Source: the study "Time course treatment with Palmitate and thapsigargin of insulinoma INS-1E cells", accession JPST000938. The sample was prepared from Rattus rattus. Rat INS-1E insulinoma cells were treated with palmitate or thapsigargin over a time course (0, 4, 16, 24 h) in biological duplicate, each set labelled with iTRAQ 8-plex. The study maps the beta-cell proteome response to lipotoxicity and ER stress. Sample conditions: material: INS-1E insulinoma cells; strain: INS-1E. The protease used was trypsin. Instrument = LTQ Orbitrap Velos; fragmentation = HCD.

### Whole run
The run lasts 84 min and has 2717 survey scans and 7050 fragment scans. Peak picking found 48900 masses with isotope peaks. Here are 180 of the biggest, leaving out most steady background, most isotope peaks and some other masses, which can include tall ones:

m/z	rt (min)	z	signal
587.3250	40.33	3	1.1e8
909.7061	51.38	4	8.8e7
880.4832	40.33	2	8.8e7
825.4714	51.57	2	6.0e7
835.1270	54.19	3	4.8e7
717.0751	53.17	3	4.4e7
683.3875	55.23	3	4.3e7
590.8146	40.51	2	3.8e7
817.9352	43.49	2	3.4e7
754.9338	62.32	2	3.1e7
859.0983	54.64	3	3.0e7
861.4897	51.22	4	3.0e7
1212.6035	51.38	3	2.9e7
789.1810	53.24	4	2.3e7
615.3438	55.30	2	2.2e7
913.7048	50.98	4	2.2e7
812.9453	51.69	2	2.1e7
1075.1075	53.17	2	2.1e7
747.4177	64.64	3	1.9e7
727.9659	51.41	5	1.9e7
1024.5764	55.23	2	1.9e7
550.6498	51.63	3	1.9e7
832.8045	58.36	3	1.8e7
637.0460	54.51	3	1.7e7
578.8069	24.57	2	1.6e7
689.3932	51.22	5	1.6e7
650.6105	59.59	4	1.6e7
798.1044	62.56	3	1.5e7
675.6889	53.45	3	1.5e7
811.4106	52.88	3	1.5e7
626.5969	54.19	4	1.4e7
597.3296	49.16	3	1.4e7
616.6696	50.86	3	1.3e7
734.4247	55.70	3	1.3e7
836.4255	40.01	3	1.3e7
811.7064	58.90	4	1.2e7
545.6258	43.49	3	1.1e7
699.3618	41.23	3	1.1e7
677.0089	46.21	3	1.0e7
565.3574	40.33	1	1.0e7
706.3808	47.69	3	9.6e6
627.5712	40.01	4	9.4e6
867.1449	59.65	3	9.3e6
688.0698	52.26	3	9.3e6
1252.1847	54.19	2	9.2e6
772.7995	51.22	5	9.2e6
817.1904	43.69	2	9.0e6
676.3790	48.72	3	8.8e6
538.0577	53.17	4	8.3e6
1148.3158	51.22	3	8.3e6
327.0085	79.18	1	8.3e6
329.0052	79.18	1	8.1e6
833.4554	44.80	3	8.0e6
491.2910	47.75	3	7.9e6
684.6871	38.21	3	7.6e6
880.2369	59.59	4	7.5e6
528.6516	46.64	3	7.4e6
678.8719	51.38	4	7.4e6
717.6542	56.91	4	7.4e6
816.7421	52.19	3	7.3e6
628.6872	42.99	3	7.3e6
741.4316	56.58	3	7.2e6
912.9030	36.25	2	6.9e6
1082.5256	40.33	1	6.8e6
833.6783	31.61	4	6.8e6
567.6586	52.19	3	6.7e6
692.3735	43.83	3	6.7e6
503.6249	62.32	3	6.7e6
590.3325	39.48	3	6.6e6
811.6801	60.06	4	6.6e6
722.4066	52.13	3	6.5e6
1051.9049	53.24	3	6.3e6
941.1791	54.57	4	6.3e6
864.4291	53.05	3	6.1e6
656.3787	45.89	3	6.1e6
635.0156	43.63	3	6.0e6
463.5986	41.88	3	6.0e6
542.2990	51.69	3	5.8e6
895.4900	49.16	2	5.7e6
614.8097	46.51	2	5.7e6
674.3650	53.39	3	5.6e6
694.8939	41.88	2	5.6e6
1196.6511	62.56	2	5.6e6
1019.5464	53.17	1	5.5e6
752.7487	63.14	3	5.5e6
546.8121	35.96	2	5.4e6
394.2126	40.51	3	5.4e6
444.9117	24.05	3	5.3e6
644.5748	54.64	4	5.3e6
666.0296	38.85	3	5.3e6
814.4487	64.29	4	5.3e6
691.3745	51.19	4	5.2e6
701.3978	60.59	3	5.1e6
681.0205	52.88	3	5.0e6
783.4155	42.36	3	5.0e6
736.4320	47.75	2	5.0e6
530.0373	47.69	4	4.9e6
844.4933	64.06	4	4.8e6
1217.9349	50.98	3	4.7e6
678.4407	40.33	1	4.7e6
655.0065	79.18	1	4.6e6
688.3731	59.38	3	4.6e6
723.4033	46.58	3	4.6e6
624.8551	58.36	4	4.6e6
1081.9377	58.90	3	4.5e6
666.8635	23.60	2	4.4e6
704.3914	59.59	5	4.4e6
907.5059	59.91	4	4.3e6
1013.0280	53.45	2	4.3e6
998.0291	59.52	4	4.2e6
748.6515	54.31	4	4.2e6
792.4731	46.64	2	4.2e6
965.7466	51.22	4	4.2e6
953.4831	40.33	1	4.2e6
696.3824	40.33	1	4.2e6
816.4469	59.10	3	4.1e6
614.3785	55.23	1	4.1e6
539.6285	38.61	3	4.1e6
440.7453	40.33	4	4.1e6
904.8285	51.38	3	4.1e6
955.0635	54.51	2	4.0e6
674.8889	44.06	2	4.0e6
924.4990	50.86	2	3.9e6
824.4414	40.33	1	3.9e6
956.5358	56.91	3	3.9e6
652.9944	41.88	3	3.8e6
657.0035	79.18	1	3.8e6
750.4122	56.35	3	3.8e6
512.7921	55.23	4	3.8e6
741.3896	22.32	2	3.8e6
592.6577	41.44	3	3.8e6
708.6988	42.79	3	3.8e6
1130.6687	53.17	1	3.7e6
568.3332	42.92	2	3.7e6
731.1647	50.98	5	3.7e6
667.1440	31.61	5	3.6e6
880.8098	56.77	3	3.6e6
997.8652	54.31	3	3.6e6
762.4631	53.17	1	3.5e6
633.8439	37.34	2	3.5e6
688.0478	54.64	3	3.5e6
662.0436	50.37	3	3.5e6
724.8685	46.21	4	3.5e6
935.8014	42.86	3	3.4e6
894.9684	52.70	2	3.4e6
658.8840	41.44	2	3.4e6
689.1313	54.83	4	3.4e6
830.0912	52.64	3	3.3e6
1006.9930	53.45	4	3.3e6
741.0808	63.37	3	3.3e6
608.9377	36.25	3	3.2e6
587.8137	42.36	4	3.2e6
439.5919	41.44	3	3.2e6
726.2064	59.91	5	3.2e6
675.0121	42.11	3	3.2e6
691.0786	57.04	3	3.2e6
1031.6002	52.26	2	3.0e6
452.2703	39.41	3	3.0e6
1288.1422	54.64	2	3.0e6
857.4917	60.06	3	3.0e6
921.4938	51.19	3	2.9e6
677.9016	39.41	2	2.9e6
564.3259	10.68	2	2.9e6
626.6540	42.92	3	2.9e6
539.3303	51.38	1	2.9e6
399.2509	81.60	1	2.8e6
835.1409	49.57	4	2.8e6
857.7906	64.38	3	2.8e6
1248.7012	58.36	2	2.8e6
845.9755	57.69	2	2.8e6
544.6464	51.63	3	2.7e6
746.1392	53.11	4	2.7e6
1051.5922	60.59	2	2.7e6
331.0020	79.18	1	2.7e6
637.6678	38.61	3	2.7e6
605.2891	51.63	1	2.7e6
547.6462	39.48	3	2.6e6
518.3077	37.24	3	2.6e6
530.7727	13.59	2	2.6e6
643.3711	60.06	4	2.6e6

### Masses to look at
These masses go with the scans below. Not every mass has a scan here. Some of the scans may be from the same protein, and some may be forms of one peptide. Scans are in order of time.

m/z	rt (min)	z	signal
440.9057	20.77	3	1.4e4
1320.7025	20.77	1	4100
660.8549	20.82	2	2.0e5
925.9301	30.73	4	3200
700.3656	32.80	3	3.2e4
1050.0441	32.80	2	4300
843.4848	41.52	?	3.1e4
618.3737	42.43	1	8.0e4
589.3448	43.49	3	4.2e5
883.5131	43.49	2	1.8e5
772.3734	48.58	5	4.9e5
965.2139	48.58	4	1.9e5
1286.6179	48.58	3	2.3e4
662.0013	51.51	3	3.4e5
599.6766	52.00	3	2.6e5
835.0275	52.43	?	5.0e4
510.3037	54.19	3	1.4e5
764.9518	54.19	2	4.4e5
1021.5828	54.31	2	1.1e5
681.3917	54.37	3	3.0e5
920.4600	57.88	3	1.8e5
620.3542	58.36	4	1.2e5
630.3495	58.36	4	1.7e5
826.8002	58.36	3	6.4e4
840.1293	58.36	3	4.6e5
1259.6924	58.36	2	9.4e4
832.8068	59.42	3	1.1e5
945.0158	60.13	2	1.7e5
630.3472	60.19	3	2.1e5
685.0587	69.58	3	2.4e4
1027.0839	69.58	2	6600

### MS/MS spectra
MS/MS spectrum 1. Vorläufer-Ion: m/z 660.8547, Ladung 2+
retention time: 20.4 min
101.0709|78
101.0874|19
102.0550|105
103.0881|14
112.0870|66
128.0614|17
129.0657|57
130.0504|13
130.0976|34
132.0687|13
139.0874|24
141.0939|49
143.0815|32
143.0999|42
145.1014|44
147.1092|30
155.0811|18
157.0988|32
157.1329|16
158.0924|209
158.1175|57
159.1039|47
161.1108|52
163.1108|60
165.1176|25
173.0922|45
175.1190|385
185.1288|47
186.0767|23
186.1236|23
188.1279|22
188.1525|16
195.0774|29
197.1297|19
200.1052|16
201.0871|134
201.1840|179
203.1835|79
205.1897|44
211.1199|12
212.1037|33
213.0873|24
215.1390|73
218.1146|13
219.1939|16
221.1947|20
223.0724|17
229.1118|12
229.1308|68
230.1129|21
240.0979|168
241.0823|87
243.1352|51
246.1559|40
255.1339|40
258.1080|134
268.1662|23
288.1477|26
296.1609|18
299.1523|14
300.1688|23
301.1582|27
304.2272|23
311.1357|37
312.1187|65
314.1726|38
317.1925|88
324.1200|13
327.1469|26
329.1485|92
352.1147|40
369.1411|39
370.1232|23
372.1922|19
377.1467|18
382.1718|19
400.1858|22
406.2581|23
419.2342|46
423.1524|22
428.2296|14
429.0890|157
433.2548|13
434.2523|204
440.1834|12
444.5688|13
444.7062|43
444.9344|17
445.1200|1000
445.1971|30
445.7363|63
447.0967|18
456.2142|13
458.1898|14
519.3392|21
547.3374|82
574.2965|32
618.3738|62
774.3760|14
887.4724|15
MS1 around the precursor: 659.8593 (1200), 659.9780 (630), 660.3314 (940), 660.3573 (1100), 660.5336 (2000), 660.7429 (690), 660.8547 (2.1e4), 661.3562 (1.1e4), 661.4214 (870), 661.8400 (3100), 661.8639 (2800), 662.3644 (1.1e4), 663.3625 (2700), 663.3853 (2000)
Annotated peaks: 175.1190 y1; 246.1559 y2; 317.1925 y3; 574.2965 y5; 774.3760 y7; 887.4724 y8; 434.2523 b1; 547.3374 b2; 618.3738 b3; 158.0924 y1-NH3; 229.1308 y2-NH3; 300.1688 y3-NH3; 428.2296 y4-H2O; 406.2581 a1; 519.3392 a2; 296.1609 LAE-H2O internal; 311.1357 AEQ-H2O internal; 314.1726 LAE internal; 329.1485 AEQ internal; 400.1858 QEAA internal; 458.1898 AEQE internal; 101.0709 immonium Q; 102.0550 immonium E; 112.0870 immonium R-NH3
Top candidate: [+304.2054]-ELAEQEAAR [0.99]
Source protein: Plectin (Plec, P30427, Rattus norvegicus)

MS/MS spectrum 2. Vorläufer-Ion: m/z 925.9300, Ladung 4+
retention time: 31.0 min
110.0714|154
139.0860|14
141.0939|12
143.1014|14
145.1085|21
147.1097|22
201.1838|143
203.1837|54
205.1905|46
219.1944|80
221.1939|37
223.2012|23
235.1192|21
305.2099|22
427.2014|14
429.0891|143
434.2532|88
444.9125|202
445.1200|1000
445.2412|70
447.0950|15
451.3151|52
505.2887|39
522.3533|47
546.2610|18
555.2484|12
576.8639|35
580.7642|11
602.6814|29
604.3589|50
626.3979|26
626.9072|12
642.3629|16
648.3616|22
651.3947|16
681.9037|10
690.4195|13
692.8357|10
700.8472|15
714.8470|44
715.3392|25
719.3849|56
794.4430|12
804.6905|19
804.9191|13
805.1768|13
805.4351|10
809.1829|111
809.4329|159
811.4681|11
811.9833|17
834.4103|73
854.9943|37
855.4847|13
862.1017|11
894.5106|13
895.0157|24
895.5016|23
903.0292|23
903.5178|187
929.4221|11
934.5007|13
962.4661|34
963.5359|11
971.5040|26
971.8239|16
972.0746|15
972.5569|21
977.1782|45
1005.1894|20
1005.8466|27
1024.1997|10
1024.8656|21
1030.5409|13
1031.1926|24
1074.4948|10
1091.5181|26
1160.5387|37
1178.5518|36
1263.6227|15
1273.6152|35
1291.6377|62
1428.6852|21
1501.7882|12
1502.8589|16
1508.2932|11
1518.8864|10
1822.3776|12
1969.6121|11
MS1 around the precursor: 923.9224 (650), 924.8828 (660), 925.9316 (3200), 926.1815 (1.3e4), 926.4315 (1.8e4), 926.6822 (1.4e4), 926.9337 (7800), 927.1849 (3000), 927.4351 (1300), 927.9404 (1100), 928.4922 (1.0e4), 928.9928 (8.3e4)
Annotated peaks: no ion series assigned
Top candidate: no peptide assigned

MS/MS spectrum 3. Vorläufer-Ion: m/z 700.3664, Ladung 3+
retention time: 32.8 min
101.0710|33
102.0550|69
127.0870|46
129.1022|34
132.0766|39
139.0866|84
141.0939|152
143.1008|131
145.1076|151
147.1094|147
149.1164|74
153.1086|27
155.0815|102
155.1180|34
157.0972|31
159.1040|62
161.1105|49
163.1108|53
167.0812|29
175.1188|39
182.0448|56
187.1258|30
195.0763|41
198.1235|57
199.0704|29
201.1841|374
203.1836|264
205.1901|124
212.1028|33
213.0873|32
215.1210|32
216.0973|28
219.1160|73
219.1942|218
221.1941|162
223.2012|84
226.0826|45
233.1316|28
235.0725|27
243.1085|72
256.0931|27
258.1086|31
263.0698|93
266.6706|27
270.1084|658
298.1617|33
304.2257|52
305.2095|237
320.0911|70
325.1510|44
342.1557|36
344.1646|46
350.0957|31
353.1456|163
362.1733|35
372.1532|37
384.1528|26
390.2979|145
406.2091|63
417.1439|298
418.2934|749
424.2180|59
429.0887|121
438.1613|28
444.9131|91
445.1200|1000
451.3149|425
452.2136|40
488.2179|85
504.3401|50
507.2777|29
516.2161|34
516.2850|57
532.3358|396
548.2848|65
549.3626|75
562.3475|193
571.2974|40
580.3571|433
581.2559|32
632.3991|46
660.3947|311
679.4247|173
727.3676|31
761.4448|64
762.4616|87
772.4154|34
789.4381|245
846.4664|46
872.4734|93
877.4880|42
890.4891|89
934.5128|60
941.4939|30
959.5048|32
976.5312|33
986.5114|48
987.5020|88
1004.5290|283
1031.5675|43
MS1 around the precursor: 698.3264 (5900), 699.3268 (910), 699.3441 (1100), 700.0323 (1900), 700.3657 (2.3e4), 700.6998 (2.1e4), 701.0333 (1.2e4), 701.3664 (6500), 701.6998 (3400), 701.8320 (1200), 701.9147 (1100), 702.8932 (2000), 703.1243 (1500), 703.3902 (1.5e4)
Annotated peaks: 451.3149 y1; 580.3571 y2; 679.4247 y3; 941.4939 y5; 548.2848 y7 2+; 418.2934 b1; 532.3358 b2; 660.3947 b3; 789.4381 b4; 890.4891 b5; 1004.5290 b6; 562.3475 y2-H2O; 762.4616 y4-CH4SO; 877.4880 y5-CH4SO; 934.5128 y6-CH4SO; 1031.5675 y7-CH4SO; 516.2850 y7-CH4SO 2+; 772.4154 b4-NH3; 872.4734 b5-H2O; 986.5114 b6-H2O; 987.5020 b6-NH3; 390.2979 a1; 504.3401 a2; 632.3991 a3; 761.4448 a4; 976.5312 a6; 270.1084 PGD internal; 320.0911 GDM[+15.9949] internal; 372.1532 NQE internal; 384.1528 NPGD internal; 417.1439 PGDM[+15.9949] internal; 516.2161 PGDM[+15.9949]V internal; 101.0710 immonium Q; 102.0550 immonium E; 305.2095 tag ion
Top candidate: [+304.2054]-INQETNPGDM[+15.9949]VEK[+304.2054] [0.99]
Source protein: DENN domain containing 4A (Dennd4a, D4A518, Rattus norvegicus)

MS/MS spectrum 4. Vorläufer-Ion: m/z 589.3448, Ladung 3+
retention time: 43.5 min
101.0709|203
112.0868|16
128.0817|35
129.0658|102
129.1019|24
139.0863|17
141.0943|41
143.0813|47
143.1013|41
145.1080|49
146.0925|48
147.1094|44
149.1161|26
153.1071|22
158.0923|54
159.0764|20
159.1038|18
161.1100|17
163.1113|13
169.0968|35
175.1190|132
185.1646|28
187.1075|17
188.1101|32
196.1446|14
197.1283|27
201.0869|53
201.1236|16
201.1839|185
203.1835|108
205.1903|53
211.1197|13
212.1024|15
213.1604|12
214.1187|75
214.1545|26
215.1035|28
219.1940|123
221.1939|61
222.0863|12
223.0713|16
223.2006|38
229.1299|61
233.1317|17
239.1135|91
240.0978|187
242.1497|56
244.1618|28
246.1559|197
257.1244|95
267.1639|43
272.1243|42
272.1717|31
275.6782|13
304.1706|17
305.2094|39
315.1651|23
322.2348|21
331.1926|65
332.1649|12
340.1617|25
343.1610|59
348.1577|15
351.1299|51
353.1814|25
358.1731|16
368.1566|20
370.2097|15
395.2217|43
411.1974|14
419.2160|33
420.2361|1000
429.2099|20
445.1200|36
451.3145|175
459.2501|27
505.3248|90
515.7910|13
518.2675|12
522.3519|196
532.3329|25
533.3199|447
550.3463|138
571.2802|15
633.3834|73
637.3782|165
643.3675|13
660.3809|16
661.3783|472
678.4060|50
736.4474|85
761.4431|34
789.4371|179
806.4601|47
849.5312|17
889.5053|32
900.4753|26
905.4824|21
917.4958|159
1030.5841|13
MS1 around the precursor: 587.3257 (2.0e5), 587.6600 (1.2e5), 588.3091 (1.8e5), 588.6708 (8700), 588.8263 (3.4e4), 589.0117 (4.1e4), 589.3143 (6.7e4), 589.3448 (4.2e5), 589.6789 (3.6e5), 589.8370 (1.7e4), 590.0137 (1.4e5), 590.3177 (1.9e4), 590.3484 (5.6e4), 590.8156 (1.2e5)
Annotated peaks: 451.3145 y1; 522.3519 y2; 637.3782 y3; 736.4474 y4; 849.5312 y5; 420.2361 b1; 533.3199 b2; 661.3783 b3; 789.4371 b4; 917.4958 b5; 1030.5841 b6; 643.3675 b3-H2O; 900.4753 b5-NH3; 505.3248 a2; 633.3834 a3; 761.4431 a4; 889.5053 a5; 185.1646 LV-CO internal; 187.1075 VD-CO internal; 213.1604 LV internal; 214.1545 LQ-CO internal; 215.1035 VD internal; 229.1299 QQ-CO internal; 242.1497 LQ internal; 257.1244 QQ internal; 370.2097 LQQ internal; 101.0709 immonium Q; 305.2094 tag ion
Top candidate: [+304.2054]-DLQQQLVDAK[+304.2054] [0.99]
Source protein: Taxilin alpha (Txlna, B2GV14, Rattus norvegicus)

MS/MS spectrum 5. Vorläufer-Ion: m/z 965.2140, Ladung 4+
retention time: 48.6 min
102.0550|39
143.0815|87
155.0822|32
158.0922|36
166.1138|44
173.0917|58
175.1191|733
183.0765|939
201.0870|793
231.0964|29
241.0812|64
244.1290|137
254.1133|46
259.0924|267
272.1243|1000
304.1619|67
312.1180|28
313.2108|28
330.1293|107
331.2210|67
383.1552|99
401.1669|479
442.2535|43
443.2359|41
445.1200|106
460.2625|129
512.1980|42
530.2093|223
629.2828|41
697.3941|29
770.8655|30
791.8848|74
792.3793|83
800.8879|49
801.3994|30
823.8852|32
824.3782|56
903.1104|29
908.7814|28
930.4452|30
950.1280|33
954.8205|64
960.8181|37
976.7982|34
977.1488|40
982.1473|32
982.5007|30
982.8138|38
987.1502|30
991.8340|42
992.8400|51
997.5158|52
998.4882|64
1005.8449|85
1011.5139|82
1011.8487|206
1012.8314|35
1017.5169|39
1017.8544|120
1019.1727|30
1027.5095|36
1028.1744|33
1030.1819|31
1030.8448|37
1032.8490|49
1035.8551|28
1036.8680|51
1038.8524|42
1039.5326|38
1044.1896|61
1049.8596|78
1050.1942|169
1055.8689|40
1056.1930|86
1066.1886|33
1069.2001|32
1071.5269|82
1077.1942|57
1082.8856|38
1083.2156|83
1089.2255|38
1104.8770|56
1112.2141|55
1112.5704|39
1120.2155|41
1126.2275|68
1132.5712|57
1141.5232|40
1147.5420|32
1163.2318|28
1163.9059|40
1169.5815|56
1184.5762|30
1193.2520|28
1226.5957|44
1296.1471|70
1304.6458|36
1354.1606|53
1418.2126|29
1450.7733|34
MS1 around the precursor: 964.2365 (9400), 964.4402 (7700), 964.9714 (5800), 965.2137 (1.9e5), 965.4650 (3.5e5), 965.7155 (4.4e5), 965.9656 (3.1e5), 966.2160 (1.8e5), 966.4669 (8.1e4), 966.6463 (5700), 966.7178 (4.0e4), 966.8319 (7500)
Annotated peaks: 175.1191 y1; 331.2210 y2; 166.1138 y2 2+; 460.2625 y3; 982.1473 y25 3+; 1038.8524 y27 3+; 1077.1942 y28 3+; 201.0870 b2; 272.1243 b3; 401.1669 b4; 530.2093 b5; 629.2828 b6; 158.0922 y1-NH3; 313.2108 y2-H2O; 442.2535 y3-H2O; 443.2359 y3-NH3; 823.8852 y13-H2O 2+; 824.3782 y13-NH3 2+; 1141.5232 y19-NH3 2+; 183.0765 b2-H2O; 254.1133 b3-H2O; 383.1552 b4-H2O; 512.1980 b5-H2O; 102.0550 a1; 173.0917 a2; 244.1290 a3; 143.0815 AA internal; 231.0964 EE-CO internal; 241.0812 EE-H2O internal; 259.0924 EE internal; 312.1180 AEE-H2O internal; 330.1293 AEE internal
Top candidate: [+42.0106]-SAAEEVDGLGVVRPHYGSVLDNERLTAEEM[+15.9949]DERR [0.90]
Source protein: IQ motif containing GTPase activating protein 1 (Predicted), isoform CRA_c (Iqgap1_predicted, A6JCC9, Rattus norvegicus)

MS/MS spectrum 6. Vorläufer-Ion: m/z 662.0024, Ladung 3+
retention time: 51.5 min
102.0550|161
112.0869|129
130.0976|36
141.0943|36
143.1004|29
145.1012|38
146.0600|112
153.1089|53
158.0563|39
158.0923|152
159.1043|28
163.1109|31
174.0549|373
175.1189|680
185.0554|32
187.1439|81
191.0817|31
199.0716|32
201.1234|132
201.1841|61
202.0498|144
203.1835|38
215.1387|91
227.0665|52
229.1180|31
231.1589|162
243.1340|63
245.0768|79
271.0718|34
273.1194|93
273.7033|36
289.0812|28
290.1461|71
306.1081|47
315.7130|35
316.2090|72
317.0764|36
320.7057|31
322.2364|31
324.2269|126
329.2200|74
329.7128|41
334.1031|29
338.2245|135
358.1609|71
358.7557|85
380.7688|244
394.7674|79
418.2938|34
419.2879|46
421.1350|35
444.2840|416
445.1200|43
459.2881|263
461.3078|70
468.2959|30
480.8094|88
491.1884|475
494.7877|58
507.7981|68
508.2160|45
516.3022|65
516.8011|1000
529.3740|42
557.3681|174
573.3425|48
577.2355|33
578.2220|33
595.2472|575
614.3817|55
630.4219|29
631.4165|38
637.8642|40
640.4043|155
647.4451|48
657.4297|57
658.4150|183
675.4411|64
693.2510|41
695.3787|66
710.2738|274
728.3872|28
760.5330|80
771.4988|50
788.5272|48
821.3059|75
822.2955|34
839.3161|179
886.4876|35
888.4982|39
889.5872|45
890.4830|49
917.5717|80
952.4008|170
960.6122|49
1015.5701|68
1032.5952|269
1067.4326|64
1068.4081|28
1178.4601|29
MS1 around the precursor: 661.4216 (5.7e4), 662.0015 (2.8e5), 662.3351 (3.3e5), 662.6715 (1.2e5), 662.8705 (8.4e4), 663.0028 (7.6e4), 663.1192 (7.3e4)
Annotated peaks: 175.1189 y1; 290.1461 y2; 508.2160 y3; 595.2472 y4; 710.2738 y5; 839.3161 y6; 952.4008 y7; 1067.4326 y8; 461.3078 b1; 231.1589 b1 2+; 675.4411 b3; 338.2245 b3 2+; 788.5272 b4; 394.7674 b4 2+; 917.5717 b5; 459.2881 b5 2+; 1032.5952 b6; 516.8011 b6 2+; 573.3425 b7 2+; 637.8642 b8 2+; 695.3787 b9 2+; 158.0923 y1-NH3; 273.1194 y2-NH3; 491.1884 y3-NH3; 577.2355 y4-H2O; 578.2220 y4-NH3; 693.2510 y5-NH3; 821.3059 y6-H2O; 822.2955 y6-NH3; 1178.4601 y9-H2O; 557.3681 b2-NH3; 657.4297 b3-H2O; 658.4150 b3-NH3; 329.2200 b3-H2O 2+; 329.7128 b3-NH3 2+; 771.4988 b4-NH3; 1015.5701 b6-NH3; 507.7981 b6-H2O 2+; 647.4451 a3; 760.5330 a4; 889.5872 a5; 187.1439 LT-CO internal; 201.1234 DL-CO internal; 215.1387 LT internal; 227.0665 ED-H2O internal; 229.1180 DL internal; 243.1340 LE internal; 245.0768 ED internal; 306.1081 SW[+31.9898] internal; 334.1031 W[+31.9898]D internal; 358.1609 LED internal; 421.1350 DSW[+31.9898] internal; 102.0550 immonium E; 112.0869 immonium R-NH3
Top candidate: [+304.2054]-RLTLEDLEDSW[+31.9898]DR [0.90]
Source protein: Pre-mRNA-processing-splicing factor 8 (Prpf8, G3V6H2, Rattus norvegicus)

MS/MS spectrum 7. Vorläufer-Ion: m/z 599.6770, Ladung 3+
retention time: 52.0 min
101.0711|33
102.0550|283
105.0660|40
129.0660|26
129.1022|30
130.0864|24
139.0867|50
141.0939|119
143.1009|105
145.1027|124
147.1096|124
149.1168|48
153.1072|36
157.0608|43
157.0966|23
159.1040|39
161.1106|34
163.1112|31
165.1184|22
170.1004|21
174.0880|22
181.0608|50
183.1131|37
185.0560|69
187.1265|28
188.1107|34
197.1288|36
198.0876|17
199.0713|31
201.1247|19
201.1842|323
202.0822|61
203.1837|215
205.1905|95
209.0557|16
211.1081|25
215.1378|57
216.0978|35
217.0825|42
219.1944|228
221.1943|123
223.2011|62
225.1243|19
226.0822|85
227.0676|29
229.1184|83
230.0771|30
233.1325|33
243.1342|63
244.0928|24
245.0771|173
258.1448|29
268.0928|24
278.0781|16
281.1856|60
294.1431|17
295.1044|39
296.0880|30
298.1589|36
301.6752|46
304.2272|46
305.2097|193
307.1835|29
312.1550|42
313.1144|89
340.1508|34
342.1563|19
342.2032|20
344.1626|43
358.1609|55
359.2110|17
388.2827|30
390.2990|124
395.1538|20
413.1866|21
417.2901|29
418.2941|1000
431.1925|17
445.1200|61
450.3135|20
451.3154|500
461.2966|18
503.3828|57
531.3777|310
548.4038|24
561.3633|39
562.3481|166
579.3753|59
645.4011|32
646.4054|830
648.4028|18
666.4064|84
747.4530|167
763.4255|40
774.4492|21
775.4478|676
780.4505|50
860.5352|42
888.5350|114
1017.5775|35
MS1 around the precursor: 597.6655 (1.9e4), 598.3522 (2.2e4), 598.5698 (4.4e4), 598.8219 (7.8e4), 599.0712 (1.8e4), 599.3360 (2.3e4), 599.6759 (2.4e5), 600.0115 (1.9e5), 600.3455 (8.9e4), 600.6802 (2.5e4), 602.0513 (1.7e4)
Annotated peaks: 451.3154 y1; 579.3753 y2; 666.4064 y3; 780.4505 y4; 418.2941 b1; 531.3777 b2; 646.4054 b3; 775.4478 b4; 888.5350 b5; 1017.5775 b6; 561.3633 y2-H2O; 562.3481 y2-NH3; 648.4028 y3-H2O; 763.4255 y4-NH3; 390.2990 a1; 503.3828 a2; 747.4530 a4; 860.5352 a5; 174.0880 NS-CO internal; 198.0876 SQ-H2O internal; 201.1247 ID-CO internal; 202.0822 NS internal; 215.1378 EL-CO internal; 216.0978 SQ internal; 217.0825 DE-CO internal; 225.1243 EL-H2O internal; 226.0822 EN-H2O internal; 227.0676 DE-H2O internal; 229.1184 ID internal; 243.1342 EL internal; 244.0928 EN internal; 245.0771 DE internal; 340.1508 IDE-H2O internal; 358.1609 IDE internal; 101.0711 immonium Q; 102.0550 immonium E; 305.2097 tag ion
Top candidate: [+304.2054]-LIDELENSQK[+304.2054] [0.99]
Source protein: Kinesin-like protein KIF21A (Kif21a, D3ZCG2, Rattus norvegicus)

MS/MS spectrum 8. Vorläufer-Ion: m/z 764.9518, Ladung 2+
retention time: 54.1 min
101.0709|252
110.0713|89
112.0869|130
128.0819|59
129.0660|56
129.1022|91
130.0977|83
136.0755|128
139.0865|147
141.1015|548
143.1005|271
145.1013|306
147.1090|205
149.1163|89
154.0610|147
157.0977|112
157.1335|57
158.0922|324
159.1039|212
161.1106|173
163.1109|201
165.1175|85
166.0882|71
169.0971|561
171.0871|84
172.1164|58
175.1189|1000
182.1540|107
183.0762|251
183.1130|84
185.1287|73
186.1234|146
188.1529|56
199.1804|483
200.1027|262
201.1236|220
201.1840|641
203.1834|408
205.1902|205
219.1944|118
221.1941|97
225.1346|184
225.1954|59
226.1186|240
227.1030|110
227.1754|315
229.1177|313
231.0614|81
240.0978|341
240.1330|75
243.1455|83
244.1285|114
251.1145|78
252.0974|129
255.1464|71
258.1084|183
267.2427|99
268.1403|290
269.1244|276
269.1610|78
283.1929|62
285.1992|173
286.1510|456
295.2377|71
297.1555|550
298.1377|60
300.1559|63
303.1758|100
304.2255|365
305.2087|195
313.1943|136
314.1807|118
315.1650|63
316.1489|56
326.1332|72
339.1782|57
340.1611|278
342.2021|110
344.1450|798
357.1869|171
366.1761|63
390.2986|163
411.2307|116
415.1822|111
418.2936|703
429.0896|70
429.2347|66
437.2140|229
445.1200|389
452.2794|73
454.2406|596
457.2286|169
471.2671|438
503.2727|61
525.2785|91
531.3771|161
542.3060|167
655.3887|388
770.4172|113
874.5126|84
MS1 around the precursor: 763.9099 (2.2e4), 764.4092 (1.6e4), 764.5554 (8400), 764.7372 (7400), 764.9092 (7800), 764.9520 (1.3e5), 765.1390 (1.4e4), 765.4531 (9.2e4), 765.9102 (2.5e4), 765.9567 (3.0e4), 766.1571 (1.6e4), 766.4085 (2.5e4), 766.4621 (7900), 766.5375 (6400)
Annotated peaks: 175.1189 y1; 303.1758 y2; 471.2671 y4; 542.3060 y5; 655.3887 y6; 770.4172 y7; 418.2936 b1; 531.3771 b2; 874.5126 b5; 158.0922 y1-NH3; 286.1510 y2-NH3; 357.1869 y3-NH3; 454.2406 y4-NH3; 525.2785 y5-NH3; 390.2986 a1; 240.1330 APA internal; 297.1555 PAQ internal; 300.1559 DLA internal; 342.2021 LLD internal; 344.1450 LDD internal; 415.1822 DDLA internal; 457.2286 LLDD internal; 101.0709 immonium Q; 112.0869 immonium R-NH3; 305.2087 tag ion
Top candidate: [+304.2054]-LLLDDLAPAQR [0.99]
Source protein: rRNA methyltransferase 1, mitochondrial (Mrm1, D3ZK81, Rattus norvegicus)

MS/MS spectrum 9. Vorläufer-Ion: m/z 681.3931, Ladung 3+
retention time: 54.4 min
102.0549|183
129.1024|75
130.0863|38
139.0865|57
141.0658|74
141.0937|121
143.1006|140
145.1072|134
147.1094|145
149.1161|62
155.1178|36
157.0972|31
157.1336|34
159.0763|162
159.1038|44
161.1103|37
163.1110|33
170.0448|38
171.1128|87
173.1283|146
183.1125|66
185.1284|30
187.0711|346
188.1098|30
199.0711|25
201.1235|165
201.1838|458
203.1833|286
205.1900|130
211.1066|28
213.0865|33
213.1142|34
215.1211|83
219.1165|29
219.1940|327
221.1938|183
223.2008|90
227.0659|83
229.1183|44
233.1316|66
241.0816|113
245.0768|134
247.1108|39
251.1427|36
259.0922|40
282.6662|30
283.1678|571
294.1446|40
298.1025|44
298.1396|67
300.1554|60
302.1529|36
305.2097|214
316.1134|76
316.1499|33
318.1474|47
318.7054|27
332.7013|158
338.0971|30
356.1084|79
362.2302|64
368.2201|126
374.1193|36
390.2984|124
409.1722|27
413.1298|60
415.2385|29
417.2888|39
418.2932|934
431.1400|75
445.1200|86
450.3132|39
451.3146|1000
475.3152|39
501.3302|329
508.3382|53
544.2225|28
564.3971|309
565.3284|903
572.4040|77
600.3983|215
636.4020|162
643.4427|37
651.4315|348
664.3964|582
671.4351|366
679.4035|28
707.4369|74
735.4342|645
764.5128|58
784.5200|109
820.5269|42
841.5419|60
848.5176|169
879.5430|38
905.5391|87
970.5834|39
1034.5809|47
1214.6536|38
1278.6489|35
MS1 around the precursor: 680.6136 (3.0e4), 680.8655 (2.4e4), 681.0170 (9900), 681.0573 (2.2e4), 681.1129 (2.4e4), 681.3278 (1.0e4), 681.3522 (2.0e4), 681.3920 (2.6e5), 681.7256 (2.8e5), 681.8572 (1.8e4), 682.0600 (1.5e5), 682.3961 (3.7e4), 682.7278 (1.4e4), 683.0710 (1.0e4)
Annotated peaks: 451.3146 y1; 564.3971 y2; 651.4315 y3; 764.5128 y4; 879.5430 y5; 418.2932 b1; 565.3284 b2; 664.3964 b3; 735.4342 b4; 848.5176 b5; 905.5391 b6; 1034.5809 b7; 1278.6489 b9; 501.3302 b2-CH4SO; 600.3983 b3-CH4SO; 671.4351 b4-CH4SO; 784.5200 b5-CH4SO; 841.5419 b6-CH4SO; 970.5834 b7-CH4SO; 1214.6536 b9-CH4SO; 390.2984 a1; 636.4020 a3; 707.4369 a4; 820.5269 a5; 298.1025 GEE-H2O internal; 298.1396 DLS-H2O internal; 300.1554 LGE internal; 316.1134 GEE internal; 316.1499 DLS internal; 318.1474 M[+15.9949]VA internal; 356.1084 EED-H2O internal; 374.1193 EED internal; 431.1400 GEED internal; 102.0549 immonium E; 305.2097 tag ion
Top candidate: [+304.2054]-IM[+15.9949]VALGEEDLSIK[+304.2054] [0.99]
Source protein: [Pyruvate dehydrogenase (acetyl-transferring)] kinase isozyme 2, mitochondrial (Pdk2, Q64536, Rattus norvegicus)

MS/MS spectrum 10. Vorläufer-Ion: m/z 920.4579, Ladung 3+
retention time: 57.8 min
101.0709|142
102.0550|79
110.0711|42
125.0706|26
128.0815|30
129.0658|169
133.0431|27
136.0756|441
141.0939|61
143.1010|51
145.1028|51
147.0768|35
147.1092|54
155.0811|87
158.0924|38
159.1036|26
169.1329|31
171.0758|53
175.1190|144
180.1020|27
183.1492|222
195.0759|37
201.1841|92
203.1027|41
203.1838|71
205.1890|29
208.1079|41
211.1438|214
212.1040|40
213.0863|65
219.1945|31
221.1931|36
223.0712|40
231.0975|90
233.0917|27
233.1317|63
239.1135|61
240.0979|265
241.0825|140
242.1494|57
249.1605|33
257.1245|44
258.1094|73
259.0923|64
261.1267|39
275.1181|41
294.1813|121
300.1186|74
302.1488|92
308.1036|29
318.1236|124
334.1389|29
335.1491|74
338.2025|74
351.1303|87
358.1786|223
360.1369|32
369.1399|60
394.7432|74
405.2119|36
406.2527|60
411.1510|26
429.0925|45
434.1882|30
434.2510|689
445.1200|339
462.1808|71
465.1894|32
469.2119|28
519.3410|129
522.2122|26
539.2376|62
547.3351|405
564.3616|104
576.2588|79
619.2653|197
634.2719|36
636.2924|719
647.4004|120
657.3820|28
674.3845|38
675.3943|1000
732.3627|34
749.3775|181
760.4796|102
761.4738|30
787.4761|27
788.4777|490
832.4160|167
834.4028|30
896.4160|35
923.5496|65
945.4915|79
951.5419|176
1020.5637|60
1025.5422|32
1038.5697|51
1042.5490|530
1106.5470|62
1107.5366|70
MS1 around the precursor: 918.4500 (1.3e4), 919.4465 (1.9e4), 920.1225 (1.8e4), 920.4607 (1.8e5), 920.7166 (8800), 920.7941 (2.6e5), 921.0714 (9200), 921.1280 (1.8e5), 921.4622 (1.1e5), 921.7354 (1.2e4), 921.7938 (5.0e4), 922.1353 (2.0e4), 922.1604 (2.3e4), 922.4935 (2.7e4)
Annotated peaks: 175.1190 y1; 335.1491 y2; 539.2376 y4; 636.2924 y5; 749.3775 y6; 896.4160 y7; 1106.5470 y9; 434.2510 b1; 547.3351 b2; 675.3943 b3; 788.4777 b4; 951.5419 b5; 1038.5697 b6; 158.0924 y1-NH3; 318.1236 y2-NH3; 465.1894 y3-NH3; 522.2122 y4-NH3; 619.2653 y5-NH3; 732.3627 y6-NH3; 832.4160 y7-CH4SO; 945.4915 y8-CH4SO; 1042.5490 y9-CH4SO; 657.3820 b3-H2O; 1020.5637 b6-H2O; 406.2527 a1; 519.3410 a2; 647.4004 a3; 760.4796 a4; 923.5496 a5; 155.0811 PG internal; 183.1492 PL-CO internal; 203.1027 TE-CO internal; 211.1438 PL internal; 213.0863 TE-H2O internal; 231.0975 TE internal; 233.1317 LM[+15.9949]-CO internal; 240.0979 EQ-H2O internal; 241.0825 EE-H2O internal; 242.1494 LQ internal; 257.1245 QQ internal; 258.1094 EQ internal; 259.0923 EE internal; 261.1267 LM[+15.9949] internal; 302.1488 PGF internal; 308.1036 FC[+57.0215] internal; 358.1786 PLM[+15.9949] internal; 360.1369 TEE internal; 405.2119 QLY internal; 462.1808 PGFC[+57.0215] internal; 101.0709 immonium Q; 102.0550 immonium E; 133.0431 immonium C(cam); 136.0756 immonium Y; 761.4738 a4 isotope; 1107.5366 y9 isotope
Top candidate: [+304.2054]-ELQLYSTEEQQPLM[+15.9949]LPGFC[+57.0215]R [0.99]
Source protein: Next to BRCA1 gene 1 protein (Nbr1, Q501R9, Rattus norvegicus)

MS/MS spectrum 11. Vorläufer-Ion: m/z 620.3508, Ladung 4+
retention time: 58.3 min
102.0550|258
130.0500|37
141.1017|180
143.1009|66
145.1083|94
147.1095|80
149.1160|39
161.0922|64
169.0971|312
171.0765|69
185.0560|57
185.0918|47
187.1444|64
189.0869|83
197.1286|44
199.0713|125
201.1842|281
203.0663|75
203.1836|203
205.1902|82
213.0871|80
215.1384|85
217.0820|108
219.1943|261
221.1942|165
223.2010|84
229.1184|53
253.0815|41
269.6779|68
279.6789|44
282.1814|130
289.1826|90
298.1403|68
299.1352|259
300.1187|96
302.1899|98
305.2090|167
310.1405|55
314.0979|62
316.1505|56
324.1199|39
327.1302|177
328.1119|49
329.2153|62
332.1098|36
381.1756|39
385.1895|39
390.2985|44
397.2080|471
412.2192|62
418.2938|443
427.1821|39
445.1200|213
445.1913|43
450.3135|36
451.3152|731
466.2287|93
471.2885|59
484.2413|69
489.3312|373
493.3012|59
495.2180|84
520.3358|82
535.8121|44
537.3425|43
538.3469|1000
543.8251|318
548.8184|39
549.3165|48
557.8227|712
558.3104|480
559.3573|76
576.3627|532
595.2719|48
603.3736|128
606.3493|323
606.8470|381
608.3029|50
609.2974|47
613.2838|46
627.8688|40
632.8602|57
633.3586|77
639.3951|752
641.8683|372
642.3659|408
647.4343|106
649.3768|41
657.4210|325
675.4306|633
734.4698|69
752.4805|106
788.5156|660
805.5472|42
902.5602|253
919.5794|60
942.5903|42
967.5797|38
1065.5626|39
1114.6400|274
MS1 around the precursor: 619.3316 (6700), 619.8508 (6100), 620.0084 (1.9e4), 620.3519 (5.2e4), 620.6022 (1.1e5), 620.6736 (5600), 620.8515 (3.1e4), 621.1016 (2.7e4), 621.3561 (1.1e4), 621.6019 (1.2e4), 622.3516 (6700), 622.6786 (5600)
Annotated peaks: 451.3152 y1; 538.3469 y2; 269.6779 y2 2+; 639.3951 y3; 752.4805 y4; 418.2938 b1; 489.3312 b2; 576.3627 b3; 675.4306 b4; 788.5156 b5; 902.5602 b6; 1114.6400 b8; 520.3358 y2-H2O; 734.4698 y4-H2O; 1065.5626 y7-H2O; 657.4210 b4-H2O; 967.5797 b7-H2O; 390.2985 a1; 647.4343 a4; 282.1814 PAL internal; 298.1403 EPA internal; 310.1405 T[-18.0106]EP internal; 314.0979 DSE-H2O internal; 316.1505 LDS internal; 327.1302 NT[-18.0106]E internal; 332.1098 DSE internal; 381.1756 T[-18.0106]EPA internal; 397.2080 PALD internal; 445.1913 LDSE internal; 484.2413 PALDS internal; 613.2838 PALDSE internal; 102.0550 immonium E; 305.2090 tag ion
Top candidate: [+304.2054]-LASVLNT[-18.0106]EPALDSELTSK[+304.2054] [0.90]
Source protein: Dipeptidyl peptidase 3 (Dpp3, O55096, Rattus norvegicus)

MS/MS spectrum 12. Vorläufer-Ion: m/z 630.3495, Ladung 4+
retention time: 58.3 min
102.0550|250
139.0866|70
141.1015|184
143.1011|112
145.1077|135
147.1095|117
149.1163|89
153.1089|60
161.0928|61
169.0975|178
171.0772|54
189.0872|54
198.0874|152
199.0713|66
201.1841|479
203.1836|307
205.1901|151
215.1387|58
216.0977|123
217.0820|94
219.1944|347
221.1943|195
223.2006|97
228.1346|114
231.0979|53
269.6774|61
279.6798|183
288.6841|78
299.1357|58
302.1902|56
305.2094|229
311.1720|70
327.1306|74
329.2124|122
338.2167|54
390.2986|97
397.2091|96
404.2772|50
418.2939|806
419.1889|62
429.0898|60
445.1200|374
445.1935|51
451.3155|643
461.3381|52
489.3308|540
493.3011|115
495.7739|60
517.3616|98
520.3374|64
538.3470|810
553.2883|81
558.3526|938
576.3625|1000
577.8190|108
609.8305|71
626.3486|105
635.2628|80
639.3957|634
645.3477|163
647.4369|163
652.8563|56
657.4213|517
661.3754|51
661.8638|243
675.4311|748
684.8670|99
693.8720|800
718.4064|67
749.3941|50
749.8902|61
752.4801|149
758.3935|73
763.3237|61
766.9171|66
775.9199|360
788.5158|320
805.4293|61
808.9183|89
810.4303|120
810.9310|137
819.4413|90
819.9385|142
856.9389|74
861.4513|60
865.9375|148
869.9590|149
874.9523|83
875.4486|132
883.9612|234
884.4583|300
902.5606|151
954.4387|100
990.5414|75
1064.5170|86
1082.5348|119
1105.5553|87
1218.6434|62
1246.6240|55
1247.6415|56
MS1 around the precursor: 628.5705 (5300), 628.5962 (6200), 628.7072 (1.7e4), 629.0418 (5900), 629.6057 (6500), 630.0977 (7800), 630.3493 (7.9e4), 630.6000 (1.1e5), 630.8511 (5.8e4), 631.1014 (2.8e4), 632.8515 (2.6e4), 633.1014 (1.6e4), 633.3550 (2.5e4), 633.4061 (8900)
Relative to scan 11, the neutral mass is about 39.99 Da heavier. Shared peaks include that scan's b4, b5, b6, y1, y2, y2 2+, y3 and y4.
Annotated peaks: 451.3155 y1; 538.3470 y2; 269.6774 y2 2+; 639.3957 y3; 752.4801 y4; 990.5414 y6; 495.7739 y6 2+; 1105.5553 y7; 553.2883 y7 2+; 1218.6434 y8; 609.8305 y8 2+; 645.3477 y9 2+; 693.8720 y10 2+; 758.3935 y11 2+; 808.9183 y12 2+; 865.9375 y13 2+; 418.2939 b1; 489.3308 b2; 576.3625 b3; 675.4311 b4; 788.5158 b5; 902.5606 b6; 520.3374 y2-H2O; 684.8670 y10-H2O 2+; 749.3941 y11-H2O 2+; 749.8902 y11-NH3 2+; 856.9389 y13-H2O 2+; 558.3526 b3-H2O; 657.4213 b4-H2O; 390.2986 a1; 461.3381 a2; 647.4369 a4; 141.1015 PA-CO internal; 161.0928 TS-CO internal; 169.0975 PA internal; 171.0772 TS-H2O internal; 189.0872 TS internal; 198.0874 NT-H2O internal; 215.1387 LT internal; 216.0977 NT internal; 228.1346 LN internal; 231.0979 TE internal; 397.2091 PALD internal; 635.2628 PALDSE[+21.9819] internal; 102.0550 immonium E; 305.2094 tag ion
Top candidate: [+304.2054]-LASVLNTEPALDSELTSK[+304.2054], carrying a sodium ion in place of a proton (+21.982 Da) at an undetermined site [0.90]
Source protein: Dipeptidyl peptidase 3 (Dpp3, O55096, Rattus norvegicus)

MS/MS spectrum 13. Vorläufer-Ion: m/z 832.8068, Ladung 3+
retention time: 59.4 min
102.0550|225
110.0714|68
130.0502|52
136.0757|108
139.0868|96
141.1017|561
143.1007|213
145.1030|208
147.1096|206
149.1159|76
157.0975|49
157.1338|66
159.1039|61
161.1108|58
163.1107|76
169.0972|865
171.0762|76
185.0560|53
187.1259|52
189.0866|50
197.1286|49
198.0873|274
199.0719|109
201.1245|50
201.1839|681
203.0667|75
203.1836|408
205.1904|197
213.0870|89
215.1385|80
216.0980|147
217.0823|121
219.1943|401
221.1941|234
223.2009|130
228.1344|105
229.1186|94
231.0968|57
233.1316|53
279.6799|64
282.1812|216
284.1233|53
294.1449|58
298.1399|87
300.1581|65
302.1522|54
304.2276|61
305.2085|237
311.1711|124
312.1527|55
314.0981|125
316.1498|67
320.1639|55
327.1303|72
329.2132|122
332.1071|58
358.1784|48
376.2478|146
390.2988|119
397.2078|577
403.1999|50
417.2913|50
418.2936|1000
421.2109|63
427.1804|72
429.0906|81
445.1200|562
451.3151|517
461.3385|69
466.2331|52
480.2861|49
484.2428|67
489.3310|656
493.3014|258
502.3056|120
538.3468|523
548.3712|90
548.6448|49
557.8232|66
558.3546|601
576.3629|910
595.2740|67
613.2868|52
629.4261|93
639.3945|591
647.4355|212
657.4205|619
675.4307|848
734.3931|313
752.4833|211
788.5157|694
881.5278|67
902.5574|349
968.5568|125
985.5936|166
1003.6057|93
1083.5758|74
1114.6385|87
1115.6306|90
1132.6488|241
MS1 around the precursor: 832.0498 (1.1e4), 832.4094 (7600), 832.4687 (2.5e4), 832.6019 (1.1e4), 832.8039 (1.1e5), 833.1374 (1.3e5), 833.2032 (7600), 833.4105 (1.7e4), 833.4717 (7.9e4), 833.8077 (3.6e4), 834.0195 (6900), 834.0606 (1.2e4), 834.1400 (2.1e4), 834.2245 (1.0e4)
Against scan 11, the neutral mass is about 18.02 Da heavier. The peaks in common include that scan's b3, b4, b5, b6, y1, y2, y3 and y4. Moved by the same mass: that scan's b8 to 1132.6488.
Annotated peaks: 451.3151 y1; 538.3468 y2; 639.3945 y3; 752.4833 y4; 881.5278 y5; 968.5568 y6; 1083.5758 y7; 418.2936 b1; 489.3310 b2; 576.3629 b3; 675.4307 b4; 788.5157 b5; 902.5574 b6; 1003.6057 b7; 1132.6488 b8; 558.3546 b3-H2O; 657.4205 b4-H2O; 985.5936 b7-H2O; 1114.6385 b8-H2O; 1115.6306 b8-NH3; 390.2988 a1; 461.3385 a2; 548.3712 a3; 647.4355 a4; 141.1017 PA-CO internal; 169.0972 PA internal; 171.0762 TS-H2O internal; 185.0560 DS-H2O internal; 189.0866 TS internal; 197.1286 LT-H2O internal; 198.0873 NT-H2O internal; 199.0719 SE-H2O internal; 201.1245 LD-CO internal; 203.0667 DS internal; 213.0870 TE-H2O internal; 215.1385 LT internal; 216.0980 NT internal; 217.0823 SE internal; 228.1344 LN internal; 229.1186 LD internal; 231.0968 TE internal; 282.1812 PAL internal; 298.1399 EPA internal; 300.1581 ALD internal; 314.0981 DSE-H2O internal; 316.1498 LDS internal; 332.1071 DSE internal; 397.2078 PALD internal; 484.2428 PALDS internal; 613.2868 PALDSE internal; 102.0550 immonium E; 305.2085 tag ion
Top candidate: [+304.2054]-LASVLNTEPALDSELTSK[+304.2054] [0.99]
Source protein: Dipeptidyl peptidase 3 (Dpp3, O55096, Rattus norvegicus)

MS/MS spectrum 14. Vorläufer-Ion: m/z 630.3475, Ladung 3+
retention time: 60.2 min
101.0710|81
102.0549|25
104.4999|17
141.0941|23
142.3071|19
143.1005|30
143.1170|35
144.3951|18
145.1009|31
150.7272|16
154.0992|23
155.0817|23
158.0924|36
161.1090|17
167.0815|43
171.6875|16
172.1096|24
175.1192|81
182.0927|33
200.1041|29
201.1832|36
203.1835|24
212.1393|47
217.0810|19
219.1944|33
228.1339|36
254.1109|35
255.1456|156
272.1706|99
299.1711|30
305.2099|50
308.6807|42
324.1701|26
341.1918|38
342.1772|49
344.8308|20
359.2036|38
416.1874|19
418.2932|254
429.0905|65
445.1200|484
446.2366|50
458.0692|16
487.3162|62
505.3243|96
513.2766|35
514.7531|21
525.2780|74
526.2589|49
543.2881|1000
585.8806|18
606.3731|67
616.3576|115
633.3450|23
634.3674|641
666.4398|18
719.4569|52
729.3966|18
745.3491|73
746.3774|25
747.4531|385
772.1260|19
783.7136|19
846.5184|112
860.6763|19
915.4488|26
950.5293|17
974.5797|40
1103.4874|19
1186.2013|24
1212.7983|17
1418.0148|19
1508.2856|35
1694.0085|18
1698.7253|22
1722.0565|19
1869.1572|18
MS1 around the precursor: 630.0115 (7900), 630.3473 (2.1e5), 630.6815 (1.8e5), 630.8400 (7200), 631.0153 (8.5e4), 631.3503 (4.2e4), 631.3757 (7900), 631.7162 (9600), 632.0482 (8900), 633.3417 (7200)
Annotated peaks: 175.1192 y1; 272.1706 y2; 359.2036 y3; 446.2366 y4; 543.2881 y5; 745.3491 y7; 915.4488 y9; 418.2932 b1; 505.3243 b2; 634.3674 b3; 747.4531 b4; 846.5184 b5; 974.5797 b6; 158.0924 y1-NH3; 255.1456 y2-NH3; 341.1918 y3-H2O; 342.1772 y3-NH3; 525.2780 y5-H2O; 526.2589 y5-NH3; 487.3162 b2-H2O; 616.3576 b3-H2O; 606.3731 a3; 719.4569 a4; 172.1096 QA-CO internal; 200.1041 QA internal; 217.0810 SE internal; 228.1339 VQ internal; 299.1711 VQA internal; 101.0710 immonium Q; 102.0549 immonium E; 305.2099 tag ion
Top candidate: [+304.2054]-LSELVQAVSDPSSPR [0.99]
Source protein: Tripeptidyl-peptidase 1 (Tpp1, Q9EQV6, Rattus norvegicus)

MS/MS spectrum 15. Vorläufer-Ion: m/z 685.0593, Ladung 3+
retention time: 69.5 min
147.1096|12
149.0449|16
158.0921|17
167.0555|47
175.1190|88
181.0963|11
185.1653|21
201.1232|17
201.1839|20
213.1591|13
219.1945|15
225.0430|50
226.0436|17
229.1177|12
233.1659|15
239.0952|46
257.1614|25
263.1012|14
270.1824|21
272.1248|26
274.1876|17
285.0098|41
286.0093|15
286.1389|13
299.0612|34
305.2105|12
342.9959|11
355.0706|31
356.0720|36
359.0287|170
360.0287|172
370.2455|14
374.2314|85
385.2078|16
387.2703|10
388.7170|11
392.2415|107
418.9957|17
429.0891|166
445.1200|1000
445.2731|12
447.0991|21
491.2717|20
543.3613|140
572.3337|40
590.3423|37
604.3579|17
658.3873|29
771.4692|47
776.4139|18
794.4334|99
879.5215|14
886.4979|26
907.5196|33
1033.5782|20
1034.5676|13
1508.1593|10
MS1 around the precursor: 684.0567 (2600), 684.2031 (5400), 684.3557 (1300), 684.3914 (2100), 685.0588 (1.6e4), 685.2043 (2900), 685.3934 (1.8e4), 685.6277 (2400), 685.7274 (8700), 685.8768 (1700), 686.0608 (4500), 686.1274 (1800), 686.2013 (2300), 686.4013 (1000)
Annotated peaks: 175.1190 y1; 274.1876 y2; 387.2703 y3; 543.3613 y5; 658.3873 y6; 771.4692 y7; 886.4979 y8; 1033.5782 y9; 392.2415 b1; 590.3423 b3; 794.4334 b5; 907.5196 b6; 158.0921 y1-NH3; 257.1614 y2-NH3; 370.2455 y3-NH3; 572.3337 b3-H2O; 776.4139 b5-H2O; 879.5215 a6; 270.1824 GVL internal; 272.1248 DGV internal; 286.1389 IDG internal; 385.2078 IDGV internal; 305.2105 tag ion; 1034.5676 y9 isotope
Top candidate: [+304.2054]-SPTFGLLFDIDGVLVR [0.99]
Source protein: Haloacid dehalogenase like hydrolase domain containing 5 (Hdhd5, D3ZQB6, Rattus norvegicus)

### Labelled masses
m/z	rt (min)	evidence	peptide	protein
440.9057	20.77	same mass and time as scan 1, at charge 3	[+304.2054]-ELAEQEAAR	Plec
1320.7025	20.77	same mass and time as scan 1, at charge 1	[+304.2054]-ELAEQEAAR	Plec
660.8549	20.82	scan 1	[+304.2054]-ELAEQEAAR	Plec
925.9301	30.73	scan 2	unassigned	-
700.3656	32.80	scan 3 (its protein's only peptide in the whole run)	[+304.2054]-INQETNPGDM[+15.9949]VEK[+304.2054]	Dennd4a (rests on one peptide)
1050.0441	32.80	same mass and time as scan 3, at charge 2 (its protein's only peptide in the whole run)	[+304.2054]-INQETNPGDM[+15.9949]VEK[+304.2054]	Dennd4a (rests on one peptide)
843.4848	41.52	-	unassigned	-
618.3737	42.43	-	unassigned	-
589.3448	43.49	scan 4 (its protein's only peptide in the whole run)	[+304.2054]-DLQQQLVDAK[+304.2054]	Txlna (rests on one peptide)
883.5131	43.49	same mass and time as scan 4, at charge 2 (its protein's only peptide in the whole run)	[+304.2054]-DLQQQLVDAK[+304.2054]	Txlna (rests on one peptide)
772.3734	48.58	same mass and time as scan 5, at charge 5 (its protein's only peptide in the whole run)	[+42.0106]-SAAEEVDGLGVVRPHYGSVLDNERLTAEEM[+15.9949]DERR	IQ motif containing GTPase activating protein 1 (Predicted), isoform CRA_c (A6JCC9) (rests on one peptide)
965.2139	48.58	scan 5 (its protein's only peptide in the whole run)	[+42.0106]-SAAEEVDGLGVVRPHYGSVLDNERLTAEEM[+15.9949]DERR	IQ motif containing GTPase activating protein 1 (Predicted), isoform CRA_c (A6JCC9) (rests on one peptide)
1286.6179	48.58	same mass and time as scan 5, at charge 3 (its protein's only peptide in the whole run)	[+42.0106]-SAAEEVDGLGVVRPHYGSVLDNERLTAEEM[+15.9949]DERR	IQ motif containing GTPase activating protein 1 (Predicted), isoform CRA_c (A6JCC9) (rests on one peptide)
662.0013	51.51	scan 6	[+304.2054]-RLTLEDLEDSW[+31.9898]DR	Prpf8
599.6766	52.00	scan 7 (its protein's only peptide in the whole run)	[+304.2054]-LIDELENSQK[+304.2054]	Kif21a (rests on one peptide)
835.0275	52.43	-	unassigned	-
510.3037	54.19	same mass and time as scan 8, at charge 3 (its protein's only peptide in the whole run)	[+304.2054]-LLLDDLAPAQR	Mrm1 (rests on one peptide)
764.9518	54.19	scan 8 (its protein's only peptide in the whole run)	[+304.2054]-LLLDDLAPAQR	Mrm1 (rests on one peptide)
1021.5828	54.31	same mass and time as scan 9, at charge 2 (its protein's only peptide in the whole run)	[+304.2054]-IM[+15.9949]VALGEEDLSIK[+304.2054]	Pdk2 (rests on one peptide)
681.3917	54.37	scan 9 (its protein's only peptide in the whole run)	[+304.2054]-IM[+15.9949]VALGEEDLSIK[+304.2054]	Pdk2 (rests on one peptide)
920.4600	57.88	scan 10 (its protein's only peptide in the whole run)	[+304.2054]-ELQLYSTEEQQPLM[+15.9949]LPGFC[+57.0215]R	Nbr1 (rests on one peptide)
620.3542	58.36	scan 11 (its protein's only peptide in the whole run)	[+304.2054]-LASVLNT[-18.0106]EPALDSELTSK[+304.2054]	Dpp3 (rests on one peptide)
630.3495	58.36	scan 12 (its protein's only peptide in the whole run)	[+304.2054]-LASVLNTEPALDSELTSK[+304.2054] + a sodium ion in place of a proton (+21.982 Da) (site open)	Dpp3 (rests on one peptide)
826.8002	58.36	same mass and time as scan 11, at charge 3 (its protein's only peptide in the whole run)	[+304.2054]-LASVLNT[-18.0106]EPALDSELTSK[+304.2054]	Dpp3 (rests on one peptide)
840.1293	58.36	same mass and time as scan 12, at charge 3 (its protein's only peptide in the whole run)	[+304.2054]-LASVLNTEPALDSELTSK[+304.2054] with a sodium ion in place of a proton (+21.982 Da); the site is not settled	Dpp3 (rests on one peptide)
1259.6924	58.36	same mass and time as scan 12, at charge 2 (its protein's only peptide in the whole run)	[+304.2054]-LASVLNTEPALDSELTSK[+304.2054], carrying a sodium ion in place of a proton (+21.982 Da) at an undetermined site	Dpp3 (rests on one peptide)
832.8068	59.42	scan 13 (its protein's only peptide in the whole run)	[+304.2054]-LASVLNTEPALDSELTSK[+304.2054]	Dpp3 (rests on one peptide)
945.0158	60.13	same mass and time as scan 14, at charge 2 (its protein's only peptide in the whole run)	[+304.2054]-LSELVQAVSDPSSPR	Tpp1 (rests on one peptide)
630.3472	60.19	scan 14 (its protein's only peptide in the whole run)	[+304.2054]-LSELVQAVSDPSSPR	Tpp1 (rests on one peptide)
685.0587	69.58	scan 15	[+304.2054]-SPTFGLLFDIDGVLVR	Hdhd5
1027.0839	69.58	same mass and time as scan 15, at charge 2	[+304.2054]-SPTFGLLFDIDGVLVR	Hdhd5